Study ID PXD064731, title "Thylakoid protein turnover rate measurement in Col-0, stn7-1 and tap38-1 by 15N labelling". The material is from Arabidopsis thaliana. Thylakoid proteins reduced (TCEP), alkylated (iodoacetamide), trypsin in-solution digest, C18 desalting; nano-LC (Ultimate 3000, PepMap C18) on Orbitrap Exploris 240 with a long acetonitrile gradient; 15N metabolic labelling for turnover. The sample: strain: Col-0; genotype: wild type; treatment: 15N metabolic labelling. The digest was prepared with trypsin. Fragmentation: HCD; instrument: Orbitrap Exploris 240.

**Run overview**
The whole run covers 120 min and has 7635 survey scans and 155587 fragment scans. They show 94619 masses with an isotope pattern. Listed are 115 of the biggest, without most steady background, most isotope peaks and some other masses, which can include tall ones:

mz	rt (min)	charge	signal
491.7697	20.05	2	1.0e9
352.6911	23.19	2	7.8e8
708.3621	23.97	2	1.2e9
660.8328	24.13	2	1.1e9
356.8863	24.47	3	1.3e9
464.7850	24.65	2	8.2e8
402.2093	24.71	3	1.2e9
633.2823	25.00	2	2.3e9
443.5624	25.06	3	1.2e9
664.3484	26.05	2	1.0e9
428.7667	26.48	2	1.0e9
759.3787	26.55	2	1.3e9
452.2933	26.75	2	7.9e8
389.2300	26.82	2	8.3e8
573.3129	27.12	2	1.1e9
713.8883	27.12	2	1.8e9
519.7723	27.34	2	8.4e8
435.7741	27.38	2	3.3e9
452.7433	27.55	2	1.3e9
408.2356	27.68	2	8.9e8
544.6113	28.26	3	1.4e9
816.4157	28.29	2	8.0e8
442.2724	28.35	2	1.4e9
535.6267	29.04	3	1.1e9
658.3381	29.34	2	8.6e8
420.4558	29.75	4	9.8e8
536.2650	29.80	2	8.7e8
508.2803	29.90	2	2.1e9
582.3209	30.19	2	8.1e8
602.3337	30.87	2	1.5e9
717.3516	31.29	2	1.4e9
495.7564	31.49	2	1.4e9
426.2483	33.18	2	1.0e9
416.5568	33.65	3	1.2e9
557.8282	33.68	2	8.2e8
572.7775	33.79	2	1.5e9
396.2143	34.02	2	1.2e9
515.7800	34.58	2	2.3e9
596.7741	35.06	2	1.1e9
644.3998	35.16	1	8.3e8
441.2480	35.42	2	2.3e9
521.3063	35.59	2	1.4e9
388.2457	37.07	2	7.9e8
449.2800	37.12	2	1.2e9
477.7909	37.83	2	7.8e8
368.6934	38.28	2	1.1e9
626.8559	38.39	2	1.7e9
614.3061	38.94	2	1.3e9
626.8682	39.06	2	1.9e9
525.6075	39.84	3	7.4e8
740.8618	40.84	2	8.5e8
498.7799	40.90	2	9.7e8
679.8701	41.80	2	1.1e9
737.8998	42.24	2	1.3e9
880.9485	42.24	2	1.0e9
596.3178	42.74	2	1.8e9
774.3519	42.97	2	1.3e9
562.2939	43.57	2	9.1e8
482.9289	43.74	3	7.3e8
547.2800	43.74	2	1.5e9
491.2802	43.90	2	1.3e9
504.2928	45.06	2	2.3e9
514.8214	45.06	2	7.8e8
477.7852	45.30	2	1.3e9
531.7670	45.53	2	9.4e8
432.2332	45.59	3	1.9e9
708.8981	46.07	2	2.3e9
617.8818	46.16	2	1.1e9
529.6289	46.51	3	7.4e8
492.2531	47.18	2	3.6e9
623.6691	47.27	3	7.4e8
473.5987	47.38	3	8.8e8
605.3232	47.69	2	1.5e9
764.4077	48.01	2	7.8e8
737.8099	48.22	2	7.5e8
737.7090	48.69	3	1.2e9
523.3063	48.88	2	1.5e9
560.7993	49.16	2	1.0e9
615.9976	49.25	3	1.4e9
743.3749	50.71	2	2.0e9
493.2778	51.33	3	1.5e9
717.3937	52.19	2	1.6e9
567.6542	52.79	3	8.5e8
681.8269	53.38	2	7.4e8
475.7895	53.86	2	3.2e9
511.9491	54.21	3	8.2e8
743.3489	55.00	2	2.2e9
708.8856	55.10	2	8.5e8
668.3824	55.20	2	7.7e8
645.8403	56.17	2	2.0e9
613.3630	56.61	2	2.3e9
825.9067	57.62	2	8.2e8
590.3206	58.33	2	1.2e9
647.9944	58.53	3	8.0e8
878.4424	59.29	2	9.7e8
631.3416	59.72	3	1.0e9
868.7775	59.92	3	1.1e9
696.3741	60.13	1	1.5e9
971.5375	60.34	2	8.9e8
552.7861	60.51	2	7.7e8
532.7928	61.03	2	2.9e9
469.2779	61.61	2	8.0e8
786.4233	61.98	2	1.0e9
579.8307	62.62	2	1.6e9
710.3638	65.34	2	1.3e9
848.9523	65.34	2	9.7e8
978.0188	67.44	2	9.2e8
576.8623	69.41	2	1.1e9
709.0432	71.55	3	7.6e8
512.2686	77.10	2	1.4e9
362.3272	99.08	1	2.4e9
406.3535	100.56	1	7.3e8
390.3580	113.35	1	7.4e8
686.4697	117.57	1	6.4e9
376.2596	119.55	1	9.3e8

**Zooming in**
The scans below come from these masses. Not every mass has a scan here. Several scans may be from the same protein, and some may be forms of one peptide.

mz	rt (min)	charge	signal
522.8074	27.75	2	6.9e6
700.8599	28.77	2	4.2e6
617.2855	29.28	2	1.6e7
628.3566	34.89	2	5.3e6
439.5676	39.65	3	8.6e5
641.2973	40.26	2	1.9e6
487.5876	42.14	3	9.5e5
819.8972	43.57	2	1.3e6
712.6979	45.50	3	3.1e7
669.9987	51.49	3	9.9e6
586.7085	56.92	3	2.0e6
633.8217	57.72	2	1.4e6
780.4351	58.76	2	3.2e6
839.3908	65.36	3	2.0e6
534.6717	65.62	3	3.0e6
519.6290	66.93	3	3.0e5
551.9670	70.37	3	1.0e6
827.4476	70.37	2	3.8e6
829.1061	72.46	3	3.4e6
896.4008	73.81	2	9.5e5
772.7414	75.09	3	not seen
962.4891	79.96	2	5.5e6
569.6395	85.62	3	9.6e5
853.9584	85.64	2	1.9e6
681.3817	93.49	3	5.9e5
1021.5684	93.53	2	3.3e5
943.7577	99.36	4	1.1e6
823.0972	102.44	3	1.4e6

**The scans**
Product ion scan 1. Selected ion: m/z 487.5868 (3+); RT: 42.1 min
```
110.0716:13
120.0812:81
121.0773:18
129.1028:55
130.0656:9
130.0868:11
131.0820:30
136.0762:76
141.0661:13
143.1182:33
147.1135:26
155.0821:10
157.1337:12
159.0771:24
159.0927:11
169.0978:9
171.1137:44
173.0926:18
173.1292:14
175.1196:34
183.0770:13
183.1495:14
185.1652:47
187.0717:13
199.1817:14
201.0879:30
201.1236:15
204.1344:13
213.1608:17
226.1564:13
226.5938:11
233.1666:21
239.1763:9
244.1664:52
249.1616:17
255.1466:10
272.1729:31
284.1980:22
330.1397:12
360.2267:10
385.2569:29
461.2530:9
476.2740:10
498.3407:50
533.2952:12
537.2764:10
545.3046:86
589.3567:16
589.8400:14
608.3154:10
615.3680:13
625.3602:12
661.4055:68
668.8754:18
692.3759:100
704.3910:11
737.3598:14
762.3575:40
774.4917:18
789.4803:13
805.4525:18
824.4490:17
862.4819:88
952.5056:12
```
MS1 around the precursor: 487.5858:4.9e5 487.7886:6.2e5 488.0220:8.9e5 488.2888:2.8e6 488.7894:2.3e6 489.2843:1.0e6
Best match: EEAAPLIEAAYQR (85%)
Source protein: Eukaryotic translation initiation factor 3 subunit A (TIF3A1, Q9LD55)
Peak labels: imm(Y) 136.08 | y1 175.12 | y4 537.28 | y5 608.32 | y6 737.36

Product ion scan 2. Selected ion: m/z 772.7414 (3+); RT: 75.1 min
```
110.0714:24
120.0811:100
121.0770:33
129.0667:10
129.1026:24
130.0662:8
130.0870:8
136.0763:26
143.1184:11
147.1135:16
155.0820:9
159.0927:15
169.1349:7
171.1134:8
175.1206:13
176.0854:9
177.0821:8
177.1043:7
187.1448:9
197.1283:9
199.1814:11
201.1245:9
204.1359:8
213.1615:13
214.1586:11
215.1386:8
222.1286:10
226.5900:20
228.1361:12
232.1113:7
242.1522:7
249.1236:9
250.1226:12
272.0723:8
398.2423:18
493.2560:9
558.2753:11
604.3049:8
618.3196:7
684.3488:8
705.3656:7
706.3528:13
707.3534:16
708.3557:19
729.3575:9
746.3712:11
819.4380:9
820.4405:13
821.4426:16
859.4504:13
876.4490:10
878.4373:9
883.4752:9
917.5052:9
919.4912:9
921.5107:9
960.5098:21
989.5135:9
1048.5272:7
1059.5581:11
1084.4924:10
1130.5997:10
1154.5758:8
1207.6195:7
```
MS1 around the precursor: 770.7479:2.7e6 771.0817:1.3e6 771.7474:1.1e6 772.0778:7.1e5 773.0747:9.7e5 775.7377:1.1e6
Best match: EC[+57.0215]VSLLLENGAAVTLQNLDEK (90%)
Source protein: Ankyrin repeat domain-containing protein 2A (AKR2A, Q9SAR5)
Peak labels: y1-H2O 129.10 | y2-NH3(2+) 130.07 | y1-NH3 130.09 | y1 147.11 | b2-H2O 272.07 | y5 618.32 | b6-H2O 684.35 | y6 746.37 | y7 859.45 | y8 960.51 | y9 1059.56 | y10 1130.60

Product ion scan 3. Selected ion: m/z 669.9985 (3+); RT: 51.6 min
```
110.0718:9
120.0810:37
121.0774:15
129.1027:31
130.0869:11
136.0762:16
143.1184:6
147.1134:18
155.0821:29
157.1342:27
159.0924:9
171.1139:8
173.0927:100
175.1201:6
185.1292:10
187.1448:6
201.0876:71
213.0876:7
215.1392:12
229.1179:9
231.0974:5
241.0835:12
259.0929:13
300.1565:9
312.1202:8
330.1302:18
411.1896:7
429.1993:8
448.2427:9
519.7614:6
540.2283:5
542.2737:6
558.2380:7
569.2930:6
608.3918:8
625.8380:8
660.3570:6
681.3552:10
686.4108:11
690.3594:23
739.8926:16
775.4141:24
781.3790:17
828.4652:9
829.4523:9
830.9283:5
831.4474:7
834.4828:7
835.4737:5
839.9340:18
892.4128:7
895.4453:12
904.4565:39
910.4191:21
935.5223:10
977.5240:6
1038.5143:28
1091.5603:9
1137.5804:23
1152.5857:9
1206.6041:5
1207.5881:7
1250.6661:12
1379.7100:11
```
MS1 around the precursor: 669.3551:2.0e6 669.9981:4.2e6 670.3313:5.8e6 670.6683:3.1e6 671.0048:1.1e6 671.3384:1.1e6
Best match: AEEEAVEIVKEGFETAEK (99%)
Source protein: YCF37 (AXX17_At2g19300, A0A178VUP0)
Peak labels: imm(F) 120.08 | y1-H2O 129.10 | y1-NH3 130.09 | internal AV-CO 143.12 | y1 147.11 | internal AV 171.11 | a2 173.09 | b2 201.09 | internal ET-H2O 213.09 | internal VE 229.12 | internal ET 231.10 | internal EE-H2O 241.08 | internal EE 259.09 | internal EAV 300.16 | b3-H2O 312.12 | b3 330.13 | internal EEAV 429.20 | y4 448.24 | y9(2+) 519.76 | y10(2+) 569.29 | y11(2+) 625.84 | y12-H2O(2+) 681.36 | y12(2+) 690.36 | y13(2+) 739.89 | y14(2+) 775.41 | y7 781.38 | y15-H2O(2+) 830.93 | y15(2+) 839.93 | y8-H2O 892.41 | y16-H2O(2+) 895.45 | y16(2+) 904.46 | y8 910.42 | y9 1038.51 | y10 1137.58 | y11 1250.67 | y12 1379.71

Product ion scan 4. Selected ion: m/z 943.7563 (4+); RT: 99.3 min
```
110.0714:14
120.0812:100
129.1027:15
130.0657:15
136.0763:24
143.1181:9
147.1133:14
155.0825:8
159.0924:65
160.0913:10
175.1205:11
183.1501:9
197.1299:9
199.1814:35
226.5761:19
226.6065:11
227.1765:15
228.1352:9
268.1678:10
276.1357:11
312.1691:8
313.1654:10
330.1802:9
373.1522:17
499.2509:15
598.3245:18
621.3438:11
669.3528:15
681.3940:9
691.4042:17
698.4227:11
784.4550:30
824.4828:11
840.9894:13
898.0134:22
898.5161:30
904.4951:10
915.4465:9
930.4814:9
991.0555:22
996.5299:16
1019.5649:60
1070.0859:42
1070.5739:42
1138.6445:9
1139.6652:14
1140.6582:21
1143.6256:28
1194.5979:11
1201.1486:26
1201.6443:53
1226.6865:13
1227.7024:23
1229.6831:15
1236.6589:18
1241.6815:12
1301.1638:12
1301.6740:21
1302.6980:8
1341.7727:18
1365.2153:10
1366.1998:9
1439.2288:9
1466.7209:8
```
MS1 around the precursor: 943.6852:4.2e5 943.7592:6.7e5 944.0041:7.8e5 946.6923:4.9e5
Best match: ILPTTAQVAFQEADFTGWNIWAAINNRPLLPFR as its M+1 isotope (85%)
Source protein: Alternative NAD(P)H-ubiquinone oxidoreductase C1, chloroplastic/mitochondrial (NDC1, Q8GXR9)
Peak labels: imm(F) 120.08 | imm(W) 159.09 | y1 175.12 | a2 199.18 | b2 227.18 | internal QV 228.14 | internal FQ 276.14 | internal PTTAQ 499.25 | internal PTTAQV 598.32 | y12(2+) 691.40 | y13(2+) 784.46 | b8 824.48 | y14(2+) 840.99 | y15(2+) 898.01 | y15(2+) iso1 898.52 | y16(2+) 991.06 | y17(2+) 1019.56 | y18(2+) 1070.09 | y19(2+) 1143.63 | y20(2+) 1201.15 | y20(2+) iso1 1201.64 | y21(2+) 1236.66 | y22(2+) 1301.16 | y22(2+) iso1 1301.67 | y23(2+) 1365.22

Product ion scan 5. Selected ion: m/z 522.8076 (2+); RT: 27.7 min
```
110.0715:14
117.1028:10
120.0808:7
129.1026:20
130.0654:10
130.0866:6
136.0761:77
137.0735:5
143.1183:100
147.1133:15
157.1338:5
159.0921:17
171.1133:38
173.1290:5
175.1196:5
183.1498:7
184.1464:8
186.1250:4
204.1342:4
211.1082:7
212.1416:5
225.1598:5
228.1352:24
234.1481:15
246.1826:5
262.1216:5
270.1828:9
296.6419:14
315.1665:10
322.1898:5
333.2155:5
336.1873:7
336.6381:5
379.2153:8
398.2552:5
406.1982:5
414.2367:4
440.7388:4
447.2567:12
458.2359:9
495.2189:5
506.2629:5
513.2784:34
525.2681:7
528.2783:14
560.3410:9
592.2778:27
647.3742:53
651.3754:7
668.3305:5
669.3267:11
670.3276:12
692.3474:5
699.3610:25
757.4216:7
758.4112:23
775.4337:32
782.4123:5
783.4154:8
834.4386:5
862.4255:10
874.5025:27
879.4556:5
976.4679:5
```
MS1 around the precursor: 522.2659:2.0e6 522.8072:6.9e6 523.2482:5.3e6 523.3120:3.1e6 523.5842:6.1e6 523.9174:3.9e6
Best match: GIVQSINVSK (99%)
Source protein: Alternative NAD(P)H-ubiquinone oxidoreductase C1, chloroplastic/mitochondrial (NDC1, Q8GXR9)
Peak labels: y1-H2O 129.10 | y1-NH3 130.09 | a2 143.12 | y1 147.11 | b2 171.11 | internal VQ 228.14 | y2 234.15 | b3 270.18 | internal VQS 315.17 | y3 333.22 | y7-H2O(2+) 379.22 | internal SINV 414.24 | y4 447.26 | y5 560.34 | y6 647.37 | y7-H2O 757.42 | y7-NH3 758.41 | y7 775.43 | y8 874.50

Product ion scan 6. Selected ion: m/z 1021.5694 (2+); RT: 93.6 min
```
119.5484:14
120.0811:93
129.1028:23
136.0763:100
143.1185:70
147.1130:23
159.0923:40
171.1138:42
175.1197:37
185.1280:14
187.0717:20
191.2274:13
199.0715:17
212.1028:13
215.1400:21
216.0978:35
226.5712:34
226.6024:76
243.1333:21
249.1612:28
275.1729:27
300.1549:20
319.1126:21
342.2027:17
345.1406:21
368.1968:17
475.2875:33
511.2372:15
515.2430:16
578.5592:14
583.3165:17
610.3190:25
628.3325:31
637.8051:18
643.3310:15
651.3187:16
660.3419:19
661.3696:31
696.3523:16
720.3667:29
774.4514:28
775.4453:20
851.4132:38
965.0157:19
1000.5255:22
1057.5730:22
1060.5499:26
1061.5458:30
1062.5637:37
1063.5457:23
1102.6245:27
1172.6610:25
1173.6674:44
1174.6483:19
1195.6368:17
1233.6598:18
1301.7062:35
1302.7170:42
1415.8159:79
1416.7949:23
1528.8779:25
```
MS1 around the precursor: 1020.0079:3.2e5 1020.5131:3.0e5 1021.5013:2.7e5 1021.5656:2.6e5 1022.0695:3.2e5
Best match: GLESQIIEADIVLWTVGAK (99%)
Source protein: Alternative NAD(P)H-ubiquinone oxidoreductase C1, chloroplastic/mitochondrial (NDC1, Q8GXR9)
Peak labels: y1-H2O 129.10 | a2 143.12 | y1 147.11 | imm(W) 159.09 | b2 171.11 | y3 275.17 | b3 300.15 | internal ESQ 345.14 | y5 475.29 | b5 515.24 | b6-H2O 610.32 | b6 628.33 | y6 661.37 | y7 774.45 | y11 1172.66 | y12 1301.71 | y12 iso1 1302.72

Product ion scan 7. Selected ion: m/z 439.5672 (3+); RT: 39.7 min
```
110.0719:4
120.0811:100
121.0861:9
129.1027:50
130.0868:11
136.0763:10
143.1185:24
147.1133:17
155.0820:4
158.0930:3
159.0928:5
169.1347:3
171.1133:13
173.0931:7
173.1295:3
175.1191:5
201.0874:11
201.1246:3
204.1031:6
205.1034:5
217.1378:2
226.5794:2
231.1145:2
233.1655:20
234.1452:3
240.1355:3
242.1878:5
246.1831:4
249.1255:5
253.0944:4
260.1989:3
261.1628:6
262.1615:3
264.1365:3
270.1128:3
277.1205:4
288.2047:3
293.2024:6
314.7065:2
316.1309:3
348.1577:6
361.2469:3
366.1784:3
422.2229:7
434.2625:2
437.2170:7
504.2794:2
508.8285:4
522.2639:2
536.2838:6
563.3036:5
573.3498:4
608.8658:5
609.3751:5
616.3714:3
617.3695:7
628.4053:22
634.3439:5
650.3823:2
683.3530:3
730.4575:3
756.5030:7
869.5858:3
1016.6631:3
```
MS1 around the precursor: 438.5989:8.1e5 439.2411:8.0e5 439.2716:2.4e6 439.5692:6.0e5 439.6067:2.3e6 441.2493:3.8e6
Best match: DHLAVFAESLSK (99%)
Source protein: Eukaryotic translation initiation factor 3 subunit A (TIF3A1, Q9LD55)
Peak labels: imm(H) 110.07 | imm(F) 120.08 | imm(F) iso1 121.09 | y1-H2O 129.10 | y1-NH3 130.09 | y1 147.11 | y2 234.15 | b2 253.09 | internal FAE 348.16 | b3 366.18 | y4 434.26 | b4 437.22 | b5 536.28 | y5 563.30 | y6 634.34 | b6 683.35
Likely co-fragmented peptide: VAEFLKPGITLK (3+, m/z 439.27): b2 171.11 | y2 260.20 | y3 361.25 | y6 628.41 | y7 756.50 | y8 869.59

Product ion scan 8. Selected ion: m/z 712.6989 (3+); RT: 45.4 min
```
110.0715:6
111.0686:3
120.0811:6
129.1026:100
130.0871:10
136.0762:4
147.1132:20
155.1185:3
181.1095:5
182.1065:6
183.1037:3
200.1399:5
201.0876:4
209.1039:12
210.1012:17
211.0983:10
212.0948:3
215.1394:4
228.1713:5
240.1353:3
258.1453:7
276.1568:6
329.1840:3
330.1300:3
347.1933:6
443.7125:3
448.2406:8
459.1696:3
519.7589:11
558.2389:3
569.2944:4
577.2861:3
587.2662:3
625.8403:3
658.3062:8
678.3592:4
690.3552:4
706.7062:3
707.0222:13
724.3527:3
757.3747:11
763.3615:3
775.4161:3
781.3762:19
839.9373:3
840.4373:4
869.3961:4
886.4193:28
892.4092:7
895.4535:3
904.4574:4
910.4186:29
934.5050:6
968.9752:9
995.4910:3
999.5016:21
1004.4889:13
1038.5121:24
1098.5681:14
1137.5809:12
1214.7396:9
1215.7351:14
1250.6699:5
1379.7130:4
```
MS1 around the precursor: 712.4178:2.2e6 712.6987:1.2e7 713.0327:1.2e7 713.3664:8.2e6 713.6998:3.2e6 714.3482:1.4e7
Compared with scan 3, this peptide measures about 128.10 Da heavier. The peaks in common include scan 3's y10(2+), y11, y11(2+), y12, y12(2+), y14(2+), y15(2+) and y16(2+). Moved by the same mass: scan 3's b2 to 329.18 (b3 here).
Best match: KAEEEAVEIVKEGFETAEK (99%)
Source protein: YCF37 (AXX17_At2g19300, A0A178VUP0)
Peak labels: imm(F) 120.08 | y1-H2O 129.10 | y1-NH3 130.09 | y1 147.11 | b2 200.14 | internal AE 201.09 | internal VK 228.17 | y2-H2O 258.15 | y2 276.16 | b3 329.18 | internal AEE 330.13 | y3 347.19 | b8(2+) 443.71 | y4 448.24 | y9(2+) 519.76 | y10(2+) 569.29 | y5 577.29 | b5 587.27 | y11(2+) 625.84 | b6 658.31 | b12(2+) 678.36 | y12(2+) 690.36 | p-NH3(3+) 707.02 | y6 724.35 | b7 757.37 | y7-H2O 763.36 | y14(2+) 775.42 | y7 781.38 | y15(2+) 839.94 | y15(2+) iso1 840.44 | b8-NH3 869.40 | b8 886.42 | y8-H2O 892.41 | b16(2+) 895.45 | y16(2+) 904.46 | y8 910.42 | y17(2+) 968.98 | b18(2+) 995.49 | b9 999.50 | y18(2+) 1004.49 | y9 1038.51 | b10 1098.57 | y10 1137.58 | y11 1250.67 | y12 1379.71

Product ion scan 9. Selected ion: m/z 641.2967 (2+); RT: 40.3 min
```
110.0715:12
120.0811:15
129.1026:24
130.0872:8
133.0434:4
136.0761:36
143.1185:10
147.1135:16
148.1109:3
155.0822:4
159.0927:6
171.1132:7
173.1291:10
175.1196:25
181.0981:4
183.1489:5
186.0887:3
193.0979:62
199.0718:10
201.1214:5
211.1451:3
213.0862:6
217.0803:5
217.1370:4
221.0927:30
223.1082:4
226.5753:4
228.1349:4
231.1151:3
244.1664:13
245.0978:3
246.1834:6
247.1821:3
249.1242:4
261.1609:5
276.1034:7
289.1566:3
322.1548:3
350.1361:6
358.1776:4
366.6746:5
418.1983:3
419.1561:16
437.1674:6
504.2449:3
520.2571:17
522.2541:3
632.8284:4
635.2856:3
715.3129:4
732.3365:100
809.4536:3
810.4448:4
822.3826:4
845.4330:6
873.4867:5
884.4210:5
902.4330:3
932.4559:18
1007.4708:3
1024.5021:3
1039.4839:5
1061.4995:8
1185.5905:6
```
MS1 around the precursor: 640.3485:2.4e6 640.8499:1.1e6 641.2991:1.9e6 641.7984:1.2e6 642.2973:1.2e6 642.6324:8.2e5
Best match: GYESIPDMVDR (99%)
Source protein: NAD(P)H-quinone oxidoreductase subunit T, chloroplastic (ndhT, Q9SMS0)
Peak labels: imm(Y) 136.08 | y1 175.12 | internal IP-CO 183.15 | a2 193.10 | internal IP 211.15 | internal PD 213.09 | b2 221.09 | internal MV 231.12 | b3 350.14 | y6(2+) 366.67 | b4-H2O 419.16 | b4 437.17 | y4 520.26 | y5 635.29 | y6-NH3 715.31 | y6 732.34 | y8 932.46 | y9 1061.50

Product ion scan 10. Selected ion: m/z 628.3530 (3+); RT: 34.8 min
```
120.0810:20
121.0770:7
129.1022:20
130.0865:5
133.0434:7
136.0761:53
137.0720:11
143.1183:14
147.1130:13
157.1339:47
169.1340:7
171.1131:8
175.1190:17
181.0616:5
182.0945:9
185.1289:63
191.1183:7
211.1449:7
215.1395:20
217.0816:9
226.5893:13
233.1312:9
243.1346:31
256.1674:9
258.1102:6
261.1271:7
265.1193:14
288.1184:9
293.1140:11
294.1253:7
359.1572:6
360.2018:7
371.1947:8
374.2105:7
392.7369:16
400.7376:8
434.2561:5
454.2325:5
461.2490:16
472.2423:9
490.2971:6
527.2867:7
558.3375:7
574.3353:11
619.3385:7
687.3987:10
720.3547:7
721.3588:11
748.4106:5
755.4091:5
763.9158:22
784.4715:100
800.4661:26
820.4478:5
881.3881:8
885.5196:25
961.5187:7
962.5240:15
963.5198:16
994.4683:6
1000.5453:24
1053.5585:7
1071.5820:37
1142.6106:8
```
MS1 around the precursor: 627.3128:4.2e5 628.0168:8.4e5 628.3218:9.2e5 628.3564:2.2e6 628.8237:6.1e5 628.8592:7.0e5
Best match: IEIPKDKEELEALQAR as its M+1 isotope (75%)
Source protein: L-galactono-1,4-lactone dehydrogenase, mitochondrial (GLDH, Q9SU56), if the peptide is right
Peak labels: y1 175.12 | a2 215.14 | b2 243.13 | y3 374.21 | y7(2+) 400.74 | y5 558.34 | y13-NH3(2+) 755.41 | y13(2+) 763.92 | y7 800.47 | y14(2+) 820.45

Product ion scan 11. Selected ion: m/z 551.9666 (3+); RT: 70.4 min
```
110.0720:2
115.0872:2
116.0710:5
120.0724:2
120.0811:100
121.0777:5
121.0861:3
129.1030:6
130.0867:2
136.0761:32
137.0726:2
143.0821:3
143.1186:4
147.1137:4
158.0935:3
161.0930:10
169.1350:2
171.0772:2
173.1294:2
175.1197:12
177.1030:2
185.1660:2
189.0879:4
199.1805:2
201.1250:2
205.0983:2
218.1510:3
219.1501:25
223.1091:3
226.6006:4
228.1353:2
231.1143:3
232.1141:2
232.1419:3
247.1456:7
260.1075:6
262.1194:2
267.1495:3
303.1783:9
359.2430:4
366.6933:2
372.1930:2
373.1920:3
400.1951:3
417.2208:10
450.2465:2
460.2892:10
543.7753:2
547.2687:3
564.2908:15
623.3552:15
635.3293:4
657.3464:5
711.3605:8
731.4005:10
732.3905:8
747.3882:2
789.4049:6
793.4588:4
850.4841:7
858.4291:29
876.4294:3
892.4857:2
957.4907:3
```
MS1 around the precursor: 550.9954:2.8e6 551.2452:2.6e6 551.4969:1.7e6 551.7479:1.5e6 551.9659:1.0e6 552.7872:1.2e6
Best match: VC[+57.0215]ILGGGFGGLYTALR (99%)
Source protein: Alternative NAD(P)H-ubiquinone oxidoreductase C1, chloroplastic/mitochondrial (NDC1, Q8GXR9)
Peak labels: imm(F) 120.08 | imm(F) iso1 121.09 | imm(Y) 136.08 | y1-NH3 158.09 | y1 175.12 | internal GF-CO 177.10 | internal GF 205.10 | internal LGG 228.14 | a2 232.11 | b2 260.11 | internal GGF 262.12 | y5-H2O(2+) 303.18 | y3 359.24 | b3 373.19 | y4 460.29 | y5 623.36 | b7 657.35 | y7 793.46 | y8 850.48
Likely co-fragmented peptide: FVFFNFQR (2+, m/z 552.79): b2 247.15 | y3 450.25 | y4 564.29 | y5 711.36 | y6 858.43

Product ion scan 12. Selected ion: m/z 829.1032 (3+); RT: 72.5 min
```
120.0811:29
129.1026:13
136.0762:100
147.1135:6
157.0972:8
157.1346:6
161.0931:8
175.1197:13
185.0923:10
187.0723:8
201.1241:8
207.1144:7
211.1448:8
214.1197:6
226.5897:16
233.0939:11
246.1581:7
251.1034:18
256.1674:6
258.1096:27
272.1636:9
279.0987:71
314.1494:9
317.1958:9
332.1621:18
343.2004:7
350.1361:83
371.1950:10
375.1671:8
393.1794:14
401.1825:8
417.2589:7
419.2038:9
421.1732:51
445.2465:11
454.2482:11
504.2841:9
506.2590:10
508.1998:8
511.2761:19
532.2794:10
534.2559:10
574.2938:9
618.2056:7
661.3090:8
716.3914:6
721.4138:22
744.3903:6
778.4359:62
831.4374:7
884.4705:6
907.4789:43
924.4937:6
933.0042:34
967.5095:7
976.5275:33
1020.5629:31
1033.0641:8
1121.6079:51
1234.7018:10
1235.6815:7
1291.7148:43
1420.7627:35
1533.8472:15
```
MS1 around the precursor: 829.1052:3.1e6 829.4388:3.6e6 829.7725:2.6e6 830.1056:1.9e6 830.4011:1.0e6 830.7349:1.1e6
Best match: YDAAISPSFIEGLTLEGPIGHAAR (99%)
Source protein: Alternative NAD(P)H-ubiquinone oxidoreductase C1, chloroplastic/mitochondrial (NDC1, Q8GXR9)
Peak labels: imm(F) 120.08 | imm(Y) 136.08 | internal SP-CO 157.10 | y1 175.12 | internal SP 185.09 | internal DA 187.07 | internal IS 201.12 | internal PI 211.14 | y2 246.16 | a2 251.10 | internal AAI 256.17 | internal DAA 258.11 | internal AIS 272.16 | b2 279.10 | internal PSF-H2O 314.15 | y3 317.20 | internal PSF 332.16 | internal AAIS 343.20 | b3 350.14 | internal DAAI 371.20 | a4 393.18 | b4 421.17 | internal PSFI 445.25 | y5 511.28 | b5 534.26 | internal PSFIE 574.29 | y7 721.41 | y8 778.44 | y17(2+) 884.47 | y9 907.48 | y18-NH3(2+) 924.49 | y18(2+) 933.00 | y19-H2O(2+) 967.51 | y19(2+) 976.53 | y10 1020.56 | y20(2+) 1033.06 | y11 1121.61 | y12 1234.70 | y13 1291.71 | y14 1420.76 | y15 1533.85

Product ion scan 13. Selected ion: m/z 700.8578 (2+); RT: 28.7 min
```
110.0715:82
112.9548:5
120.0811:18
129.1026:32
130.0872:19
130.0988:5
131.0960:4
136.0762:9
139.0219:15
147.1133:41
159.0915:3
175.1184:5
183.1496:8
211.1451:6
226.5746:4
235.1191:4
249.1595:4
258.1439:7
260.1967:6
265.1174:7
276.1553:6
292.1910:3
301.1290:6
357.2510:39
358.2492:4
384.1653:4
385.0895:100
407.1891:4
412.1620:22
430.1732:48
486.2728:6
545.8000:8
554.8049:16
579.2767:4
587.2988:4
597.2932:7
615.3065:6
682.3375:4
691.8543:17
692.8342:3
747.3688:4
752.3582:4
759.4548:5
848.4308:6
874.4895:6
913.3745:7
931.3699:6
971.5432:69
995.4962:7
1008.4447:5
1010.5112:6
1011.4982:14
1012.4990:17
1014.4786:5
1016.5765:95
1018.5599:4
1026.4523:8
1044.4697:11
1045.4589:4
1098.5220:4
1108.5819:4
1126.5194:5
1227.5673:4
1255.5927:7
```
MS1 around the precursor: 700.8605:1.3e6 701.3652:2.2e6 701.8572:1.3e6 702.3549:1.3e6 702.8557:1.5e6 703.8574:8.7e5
Best match: EYHPDTTSLPLK (99%)
Source protein: NAD(P)H-quinone oxidoreductase subunit T, chloroplastic (ndhT, Q9SMS0)
Peak labels: imm(H) 110.07 | y1-H2O 129.10 | y1-NH3 130.09 | imm(Y) 136.08 | y1 147.11 | internal LP-CO 183.15 | internal LP 211.15 | internal HP 235.12 | y2 260.20 | a2 265.12 | internal YH 301.13 | y3 357.25 | b3-H2O 412.16 | b3 430.17 | y9(2+) 486.27 | y10-H2O(2+) 545.80 | y10(2+) 554.80 | p-H2O(2+) 691.85 | y7 759.45 | y8 874.49 | b8-H2O 913.37 | b8 931.37 | y9 971.54 | b9-H2O 1026.45 | b9 1044.47

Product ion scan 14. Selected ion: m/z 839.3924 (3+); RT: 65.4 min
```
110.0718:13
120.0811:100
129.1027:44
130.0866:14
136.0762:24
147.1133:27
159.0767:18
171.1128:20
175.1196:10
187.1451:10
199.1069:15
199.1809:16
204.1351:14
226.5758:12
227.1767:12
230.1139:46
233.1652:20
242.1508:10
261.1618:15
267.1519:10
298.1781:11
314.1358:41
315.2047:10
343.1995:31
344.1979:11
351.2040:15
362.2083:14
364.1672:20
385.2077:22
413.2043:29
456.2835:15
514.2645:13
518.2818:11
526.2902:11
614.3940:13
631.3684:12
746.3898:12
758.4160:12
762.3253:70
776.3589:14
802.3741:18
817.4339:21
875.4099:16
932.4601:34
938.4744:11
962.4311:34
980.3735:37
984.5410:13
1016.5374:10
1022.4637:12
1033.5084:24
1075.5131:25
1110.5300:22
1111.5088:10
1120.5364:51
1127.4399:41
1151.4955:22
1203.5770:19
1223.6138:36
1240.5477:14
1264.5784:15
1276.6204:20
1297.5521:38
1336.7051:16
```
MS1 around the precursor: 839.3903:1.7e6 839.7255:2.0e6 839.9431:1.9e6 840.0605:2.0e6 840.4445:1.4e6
Best match: DSFDSHYQFLGVSTDADLEEIK (99%)
Source protein: NAD(P)H-quinone oxidoreductase subunit T, chloroplastic (ndhT, Q9SMS0)
Peak labels: imm(H) 110.07 | imm(F) 120.08 | y1-H2O 129.10 | y1-NH3 130.09 | imm(Y) 136.08 | y1 147.11 | y4 518.28 | y5 631.37 | y6 746.39 | y7 817.43 | y8 932.46 | b8 980.37 | y9 1033.51 | y19-NH3(2+) 1075.51 | y10 1120.54 | b9 1127.44 | b10 1240.55 | y12 1276.62 | b11 1297.55

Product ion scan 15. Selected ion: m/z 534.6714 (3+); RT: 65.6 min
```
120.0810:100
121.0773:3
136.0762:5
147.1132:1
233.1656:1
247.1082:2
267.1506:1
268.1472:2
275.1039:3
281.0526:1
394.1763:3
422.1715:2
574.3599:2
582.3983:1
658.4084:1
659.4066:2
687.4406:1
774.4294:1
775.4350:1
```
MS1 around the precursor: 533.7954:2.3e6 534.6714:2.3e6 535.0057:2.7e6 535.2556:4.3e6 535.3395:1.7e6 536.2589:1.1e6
Best match: KVQLLLGYLVQSIK (90%)
Source protein: Alternative NAD(P)H-ubiquinone oxidoreductase C1, chloroplastic/mitochondrial (NDC1, Q8GXR9)
Peak labels: imm(Y) 136.08 | y1 147.11 | y5 574.36 | b5 582.40 | y6 687.44

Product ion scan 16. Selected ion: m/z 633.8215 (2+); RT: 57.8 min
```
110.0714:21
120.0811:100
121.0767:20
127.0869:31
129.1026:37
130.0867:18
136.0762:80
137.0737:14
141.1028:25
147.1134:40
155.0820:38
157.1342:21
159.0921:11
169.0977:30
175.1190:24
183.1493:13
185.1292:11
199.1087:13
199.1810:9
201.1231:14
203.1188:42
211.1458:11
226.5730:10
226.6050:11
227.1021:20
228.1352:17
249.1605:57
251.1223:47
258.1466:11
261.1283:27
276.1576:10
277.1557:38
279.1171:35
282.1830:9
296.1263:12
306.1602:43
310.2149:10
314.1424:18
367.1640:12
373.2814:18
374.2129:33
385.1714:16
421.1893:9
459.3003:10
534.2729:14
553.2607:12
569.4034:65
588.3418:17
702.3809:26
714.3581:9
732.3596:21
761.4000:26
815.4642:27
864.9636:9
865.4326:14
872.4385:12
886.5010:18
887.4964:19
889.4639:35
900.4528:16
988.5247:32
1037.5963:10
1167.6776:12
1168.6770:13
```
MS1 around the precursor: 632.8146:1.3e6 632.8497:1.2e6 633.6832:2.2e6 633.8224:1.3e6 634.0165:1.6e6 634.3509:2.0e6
Best match: FMVQNIIDMR (99%)
Source protein: Eukaryotic translation initiation factor isoform 4G-1 (EIF(ISO)4G1, Q93ZT6)
Peak labels: imm(F) 120.08 | y1 175.12 | a2 251.12 | b2 279.12 | y2 306.16 | y3 421.19 | y4 534.27 | y6 761.40 | y7-NH3 872.44 | y7 889.46 | y8 988.52

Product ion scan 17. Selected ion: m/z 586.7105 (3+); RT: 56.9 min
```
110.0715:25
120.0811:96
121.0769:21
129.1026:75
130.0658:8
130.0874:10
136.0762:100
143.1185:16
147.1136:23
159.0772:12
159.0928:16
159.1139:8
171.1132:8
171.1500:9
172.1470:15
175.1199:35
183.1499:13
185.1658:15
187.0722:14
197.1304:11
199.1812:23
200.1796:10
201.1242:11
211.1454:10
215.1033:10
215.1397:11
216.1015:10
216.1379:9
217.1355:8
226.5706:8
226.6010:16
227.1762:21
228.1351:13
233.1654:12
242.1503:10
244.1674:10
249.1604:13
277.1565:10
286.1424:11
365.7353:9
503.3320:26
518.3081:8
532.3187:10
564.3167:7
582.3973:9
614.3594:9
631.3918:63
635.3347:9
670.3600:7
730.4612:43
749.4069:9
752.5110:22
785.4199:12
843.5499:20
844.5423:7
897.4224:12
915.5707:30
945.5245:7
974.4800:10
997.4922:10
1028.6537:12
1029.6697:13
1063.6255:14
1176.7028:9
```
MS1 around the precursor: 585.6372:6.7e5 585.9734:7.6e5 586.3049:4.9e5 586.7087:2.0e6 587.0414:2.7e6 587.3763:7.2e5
Against scan 15, the neutral mass is about 156.12 Da heavier. Recurring here: that scan's b5. Shifted by that mass: scan 15's y5 to 730.46 (y6 here), y6 to 843.55 (y7 here).
Best match: KVQLLLGYLVQSIKR (99%)
Source protein: Alternative NAD(P)H-ubiquinone oxidoreductase C1, chloroplastic/mitochondrial (NDC1, Q8GXR9)
Peak labels: imm(Y) 136.08 | y1 175.12 | a2 200.18 | b2-NH3 211.15 | y6(2+) 365.74 | y4 503.33 | y9(2+) 532.32 | b5 582.40 | y5-NH3 614.36 | y5 631.39 | y6 730.46 | b7 752.51 | y7 843.55 | b8 915.57 | b9 1028.65 | y9 1063.63 | y10 1176.70

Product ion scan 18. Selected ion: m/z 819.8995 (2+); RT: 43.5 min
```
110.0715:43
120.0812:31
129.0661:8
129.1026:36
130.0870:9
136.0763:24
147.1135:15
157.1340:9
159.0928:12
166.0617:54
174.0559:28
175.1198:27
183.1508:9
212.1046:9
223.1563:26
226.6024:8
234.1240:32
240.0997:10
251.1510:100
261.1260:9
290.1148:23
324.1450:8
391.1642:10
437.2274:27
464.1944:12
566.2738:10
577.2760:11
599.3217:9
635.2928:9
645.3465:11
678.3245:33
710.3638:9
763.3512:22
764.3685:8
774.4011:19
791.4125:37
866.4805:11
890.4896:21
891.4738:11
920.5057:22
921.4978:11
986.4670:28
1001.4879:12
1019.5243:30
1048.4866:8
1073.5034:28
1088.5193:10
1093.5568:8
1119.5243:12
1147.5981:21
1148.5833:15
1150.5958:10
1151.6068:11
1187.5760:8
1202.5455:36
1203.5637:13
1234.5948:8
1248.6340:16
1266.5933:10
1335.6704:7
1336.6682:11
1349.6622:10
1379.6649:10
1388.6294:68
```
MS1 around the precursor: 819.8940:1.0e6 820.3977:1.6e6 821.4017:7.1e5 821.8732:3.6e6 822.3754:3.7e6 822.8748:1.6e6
Best match: IHWESPDEGWIGGR (90%)
Source protein: NAD(P)H-quinone oxidoreductase subunit T, chloroplastic (ndhT, Q9SMS0)
Peak labels: imm(H) 110.07 | imm(W) 159.09 | y1 175.12 | a2 223.16 | b2 251.15 | b3 437.23 | b4 566.27 | b5-H2O 635.29 | y6 645.35 | y13(2+) 763.35 | y7 774.40 | y9 986.47 | y10 1073.50 | y11 1202.55 | y12 1388.63

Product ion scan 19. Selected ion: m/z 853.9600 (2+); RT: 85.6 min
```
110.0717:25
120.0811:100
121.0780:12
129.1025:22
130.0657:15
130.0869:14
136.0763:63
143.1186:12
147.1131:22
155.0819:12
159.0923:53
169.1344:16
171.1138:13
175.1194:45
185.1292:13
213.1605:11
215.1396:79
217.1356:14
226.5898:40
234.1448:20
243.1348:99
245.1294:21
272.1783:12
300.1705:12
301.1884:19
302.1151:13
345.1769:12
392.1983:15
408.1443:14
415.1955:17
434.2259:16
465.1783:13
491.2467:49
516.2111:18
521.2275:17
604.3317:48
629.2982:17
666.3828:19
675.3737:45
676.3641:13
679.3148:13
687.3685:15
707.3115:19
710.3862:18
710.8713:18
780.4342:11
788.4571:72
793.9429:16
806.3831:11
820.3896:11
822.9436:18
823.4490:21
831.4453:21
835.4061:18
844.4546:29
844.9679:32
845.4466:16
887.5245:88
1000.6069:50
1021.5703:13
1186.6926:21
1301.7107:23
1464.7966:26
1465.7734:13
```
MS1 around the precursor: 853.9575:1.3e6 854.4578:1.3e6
Best match: IEYDWLVLALGAESK (99%)
Source protein: Alternative NAD(P)H-ubiquinone oxidoreductase C1, chloroplastic/mitochondrial (NDC1, Q8GXR9)
Peak labels: y1-H2O 129.10 | y1-NH3 130.09 | imm(Y) 136.08 | internal LG-CO 143.12 | y1 147.11 | imm(W) 159.09 | internal LG 171.11 | internal LA 185.13 | internal LV 213.16 | a2 215.14 | y2 234.14 | b2 243.13 | internal WL-CO 272.18 | internal WL 300.17 | internal DW 302.12 | y3-H2O 345.18 | internal EYD 408.14 | internal DWL 415.20 | y4 434.23 | internal YDW 465.18 | y5 491.25 | b4 521.23 | y6 604.33 | y7 675.37 | a5 679.31 | b5 707.31 | y8 788.46 | b6 820.39 | p-NH3(2+) 845.45 | y9 887.52 | y10 1000.61 | y11 1186.69 | y12 1301.71 | y13 1464.80

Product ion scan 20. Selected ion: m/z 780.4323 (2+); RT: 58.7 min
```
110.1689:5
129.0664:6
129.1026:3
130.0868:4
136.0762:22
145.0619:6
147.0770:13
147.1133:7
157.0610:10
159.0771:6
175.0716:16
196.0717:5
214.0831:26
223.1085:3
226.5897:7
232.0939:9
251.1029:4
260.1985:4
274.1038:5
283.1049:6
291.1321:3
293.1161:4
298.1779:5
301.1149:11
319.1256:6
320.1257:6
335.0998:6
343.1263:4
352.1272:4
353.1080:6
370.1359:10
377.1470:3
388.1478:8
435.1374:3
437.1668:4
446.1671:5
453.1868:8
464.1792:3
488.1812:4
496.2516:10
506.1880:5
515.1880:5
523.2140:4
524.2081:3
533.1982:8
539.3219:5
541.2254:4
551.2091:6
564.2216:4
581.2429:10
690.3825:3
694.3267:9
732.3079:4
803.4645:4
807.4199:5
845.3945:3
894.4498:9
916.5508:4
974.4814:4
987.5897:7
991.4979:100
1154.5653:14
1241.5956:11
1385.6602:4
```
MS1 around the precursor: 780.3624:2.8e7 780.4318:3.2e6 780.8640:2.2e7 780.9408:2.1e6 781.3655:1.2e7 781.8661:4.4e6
Best match: SAVDSIALLQSNLTK (90%)
Source protein: Alternative NAD(P)H-ubiquinone oxidoreductase C1, chloroplastic/mitochondrial (NDC1, Q8GXR9)
Peak labels: y1-H2O 129.10 | y1-NH3 130.09 | y1 147.11 | b2 159.08 | y6 690.38 | y7 803.46 | y8 916.55 | y9 987.59

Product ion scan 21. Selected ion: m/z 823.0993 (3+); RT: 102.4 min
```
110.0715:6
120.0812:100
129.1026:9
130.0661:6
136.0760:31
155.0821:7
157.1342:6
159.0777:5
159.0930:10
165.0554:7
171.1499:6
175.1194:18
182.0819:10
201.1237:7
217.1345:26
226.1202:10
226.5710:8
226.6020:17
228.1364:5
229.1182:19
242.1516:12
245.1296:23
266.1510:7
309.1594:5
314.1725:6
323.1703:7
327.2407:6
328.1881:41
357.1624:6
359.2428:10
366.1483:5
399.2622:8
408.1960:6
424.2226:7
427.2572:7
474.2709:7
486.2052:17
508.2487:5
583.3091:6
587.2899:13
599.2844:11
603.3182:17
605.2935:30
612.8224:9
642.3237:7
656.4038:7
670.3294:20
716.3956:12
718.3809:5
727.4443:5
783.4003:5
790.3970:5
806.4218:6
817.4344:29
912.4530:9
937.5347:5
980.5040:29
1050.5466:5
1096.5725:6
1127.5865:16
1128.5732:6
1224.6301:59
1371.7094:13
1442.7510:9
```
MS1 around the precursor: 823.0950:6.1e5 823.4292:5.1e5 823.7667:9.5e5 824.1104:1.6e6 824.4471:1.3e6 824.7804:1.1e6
Best match: LDVVPGAMELAFPFYTLEDAIR (99%)
Source protein: Alternative NAD(P)H-ubiquinone oxidoreductase C1, chloroplastic/mitochondrial (NDC1, Q8GXR9)
Peak labels: imm(F) 120.08 | imm(Y) 136.08 | internal PG 155.08 | y1 175.12 | a2 201.12 | internal FP-CO 217.13 | internal PGA 226.12 | b2 229.12 | internal FP 245.13 | internal DVV 314.17 | b3 328.19 | internal PGAM 357.16 | y3 359.24 | a4 399.26 | internal PFY 408.20 | b4 427.26 | y4 474.27 | internal PGAME 486.21 | internal PGAMEL 599.28 | y5 603.32 | y10(2+) 612.82 | y6 716.40 | b8 783.40 | y7 817.43 | b9 912.45 | y8 980.50 | b11 1096.57 | y9 1127.59 | y10 1224.63 | y11 1371.71 | y12 1442.75

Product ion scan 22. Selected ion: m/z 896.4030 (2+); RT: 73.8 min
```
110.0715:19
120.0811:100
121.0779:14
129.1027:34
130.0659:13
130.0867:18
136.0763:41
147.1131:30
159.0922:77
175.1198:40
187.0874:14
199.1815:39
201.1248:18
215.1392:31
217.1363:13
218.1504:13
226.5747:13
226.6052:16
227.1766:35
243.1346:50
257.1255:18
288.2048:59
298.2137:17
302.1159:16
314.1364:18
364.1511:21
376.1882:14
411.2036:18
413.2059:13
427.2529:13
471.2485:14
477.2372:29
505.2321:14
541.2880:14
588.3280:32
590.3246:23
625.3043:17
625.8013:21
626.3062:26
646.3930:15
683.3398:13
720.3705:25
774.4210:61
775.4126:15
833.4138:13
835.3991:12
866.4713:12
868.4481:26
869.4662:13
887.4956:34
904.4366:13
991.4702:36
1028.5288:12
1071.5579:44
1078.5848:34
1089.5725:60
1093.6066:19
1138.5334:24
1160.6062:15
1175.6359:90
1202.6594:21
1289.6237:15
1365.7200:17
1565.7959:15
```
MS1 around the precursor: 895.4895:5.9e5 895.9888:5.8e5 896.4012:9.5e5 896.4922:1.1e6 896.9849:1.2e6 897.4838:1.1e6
Best match: [-17.0265]-QLWDQFSAYEHWAK (90%)
Source protein: L-galactono-1,4-lactone dehydrogenase, mitochondrial (GLDH, Q9SU56)
Peak labels: imm(H) 110.07 | imm(F) 120.08 | y1-H2O 129.10 | y1-NH3 130.09 | imm(Y) 136.08 | y1 147.11 | imm(W) 159.09 | y2-NH3 201.12 | y2 218.15 | internal AYE 364.15 | b3 411.20 | y4 541.29 | y7 904.44 | y8 991.47 | y9 1138.53

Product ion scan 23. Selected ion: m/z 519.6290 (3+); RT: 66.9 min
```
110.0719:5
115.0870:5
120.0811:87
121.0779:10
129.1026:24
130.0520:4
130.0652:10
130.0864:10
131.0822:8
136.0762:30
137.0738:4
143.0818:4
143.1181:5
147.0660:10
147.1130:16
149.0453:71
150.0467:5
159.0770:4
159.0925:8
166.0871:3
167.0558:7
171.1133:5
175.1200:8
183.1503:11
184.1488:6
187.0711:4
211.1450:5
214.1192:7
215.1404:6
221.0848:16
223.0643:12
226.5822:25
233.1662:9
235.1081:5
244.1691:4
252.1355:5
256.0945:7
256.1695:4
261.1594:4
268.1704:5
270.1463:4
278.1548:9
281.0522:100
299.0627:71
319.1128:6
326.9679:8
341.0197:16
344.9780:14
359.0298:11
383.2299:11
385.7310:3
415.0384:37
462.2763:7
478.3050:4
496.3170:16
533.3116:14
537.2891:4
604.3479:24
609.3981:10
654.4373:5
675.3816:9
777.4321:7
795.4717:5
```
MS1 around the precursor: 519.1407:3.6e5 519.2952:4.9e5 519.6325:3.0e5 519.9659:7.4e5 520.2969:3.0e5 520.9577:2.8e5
Best match: IPATLIADSAAAALMK (99%)
Source protein: Methylthioribose-1-phosphate isomerase (At2g05830, Q9ZUG4)
Peak labels: y1-H2O 129.10 | y1-NH3 130.09 | y1 147.11 | a2 183.15 | b2 211.15 | y2 278.15 | b4 383.23 | y4 462.28 | b5-H2O 478.31 | b5 496.32 | y5 533.31 | y6 604.35 | b6 609.40 | y7 675.38 | b8 795.47

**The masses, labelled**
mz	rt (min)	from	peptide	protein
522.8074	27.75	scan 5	GIVQSINVSK	NDC1
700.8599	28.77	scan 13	EYHPDTTSLPLK	ndhT
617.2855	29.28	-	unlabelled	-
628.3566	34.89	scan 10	IEIPKDKEELEALQAR as its M+1 isotope (uncertain)	GLDH, if the peptide is right
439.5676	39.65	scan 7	DHLAVFAESLSK	TIF3A1
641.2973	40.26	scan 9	GYESIPDMVDR	ndhT
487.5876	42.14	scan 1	EEAAPLIEAAYQR	TIF3A1
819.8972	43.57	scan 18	IHWESPDEGWIGGR	ndhT
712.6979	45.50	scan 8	KAEEEAVEIVKEGFETAEK	YCF37 (A0A178VUP0)
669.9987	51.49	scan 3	AEEEAVEIVKEGFETAEK	YCF37 (A0A178VUP0)
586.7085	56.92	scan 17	KVQLLLGYLVQSIKR	NDC1
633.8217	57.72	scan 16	FMVQNIIDMR	EIF(ISO)4G1
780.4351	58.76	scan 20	SAVDSIALLQSNLTK	NDC1
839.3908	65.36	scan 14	DSFDSHYQFLGVSTDADLEEIK	ndhT
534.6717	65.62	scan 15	KVQLLLGYLVQSIK	NDC1
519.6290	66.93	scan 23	IPATLIADSAAAALMK	At2g05830
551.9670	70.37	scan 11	VC[+57.0215]ILGGGFGGLYTALR	NDC1
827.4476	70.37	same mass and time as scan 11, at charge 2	VC[+57.0215]ILGGGFGGLYTALR	NDC1
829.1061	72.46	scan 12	YDAAISPSFIEGLTLEGPIGHAAR	NDC1
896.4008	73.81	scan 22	[-17.0265]-QLWDQFSAYEHWAK	GLDH
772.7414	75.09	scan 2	EC[+57.0215]VSLLLENGAAVTLQNLDEK	AKR2A
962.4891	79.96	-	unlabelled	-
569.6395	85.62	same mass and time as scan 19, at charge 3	IEYDWLVLALGAESK	NDC1
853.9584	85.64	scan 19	IEYDWLVLALGAESK	NDC1
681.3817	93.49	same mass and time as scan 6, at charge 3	GLESQIIEADIVLWTVGAK	NDC1
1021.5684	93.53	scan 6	GLESQIIEADIVLWTVGAK	NDC1
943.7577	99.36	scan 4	ILPTTAQVAFQEADFTGWNIWAAINNRPLLPFR as its M+1 isotope	NDC1
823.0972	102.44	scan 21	LDVVPGAMELAFPFYTLEDAIR	NDC1

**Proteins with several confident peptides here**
- Scans 1 and 7: 2 peptides of Eukaryotic translation initiation factor 3 subunit A (TIF3A1, Q9LD55). These scans cover residues 520-531 and 697-709 of its 987 residues.
- Scans 3 and 8: 2 peptides of YCF37 (AXX17_At2g19300, A0A178VUP0). These scans cover residues 85-103 of its 167 residues.
- Scans 4, 5, 6, 11, 12, 15, 17, 19, 20 and 21: 10 peptides of Alternative NAD(P)H-ubiquinone oxidoreductase C1, chloroplastic/mitochondrial (NDC1, Q8GXR9). These scans cover residues 83-98, 191-227, 272-281, 303-317, 337-355, 407-439, 452-475 and 500-514 of its 519 residues.
- Scans 9, 13, 14 and 18: 4 peptides of NAD(P)H-quinone oxidoreductase subunit T, chloroplastic (ndhT, Q9SMS0). These scans cover residues 63-76, 102-123, 132-143 and 198-208 of its 249 residues.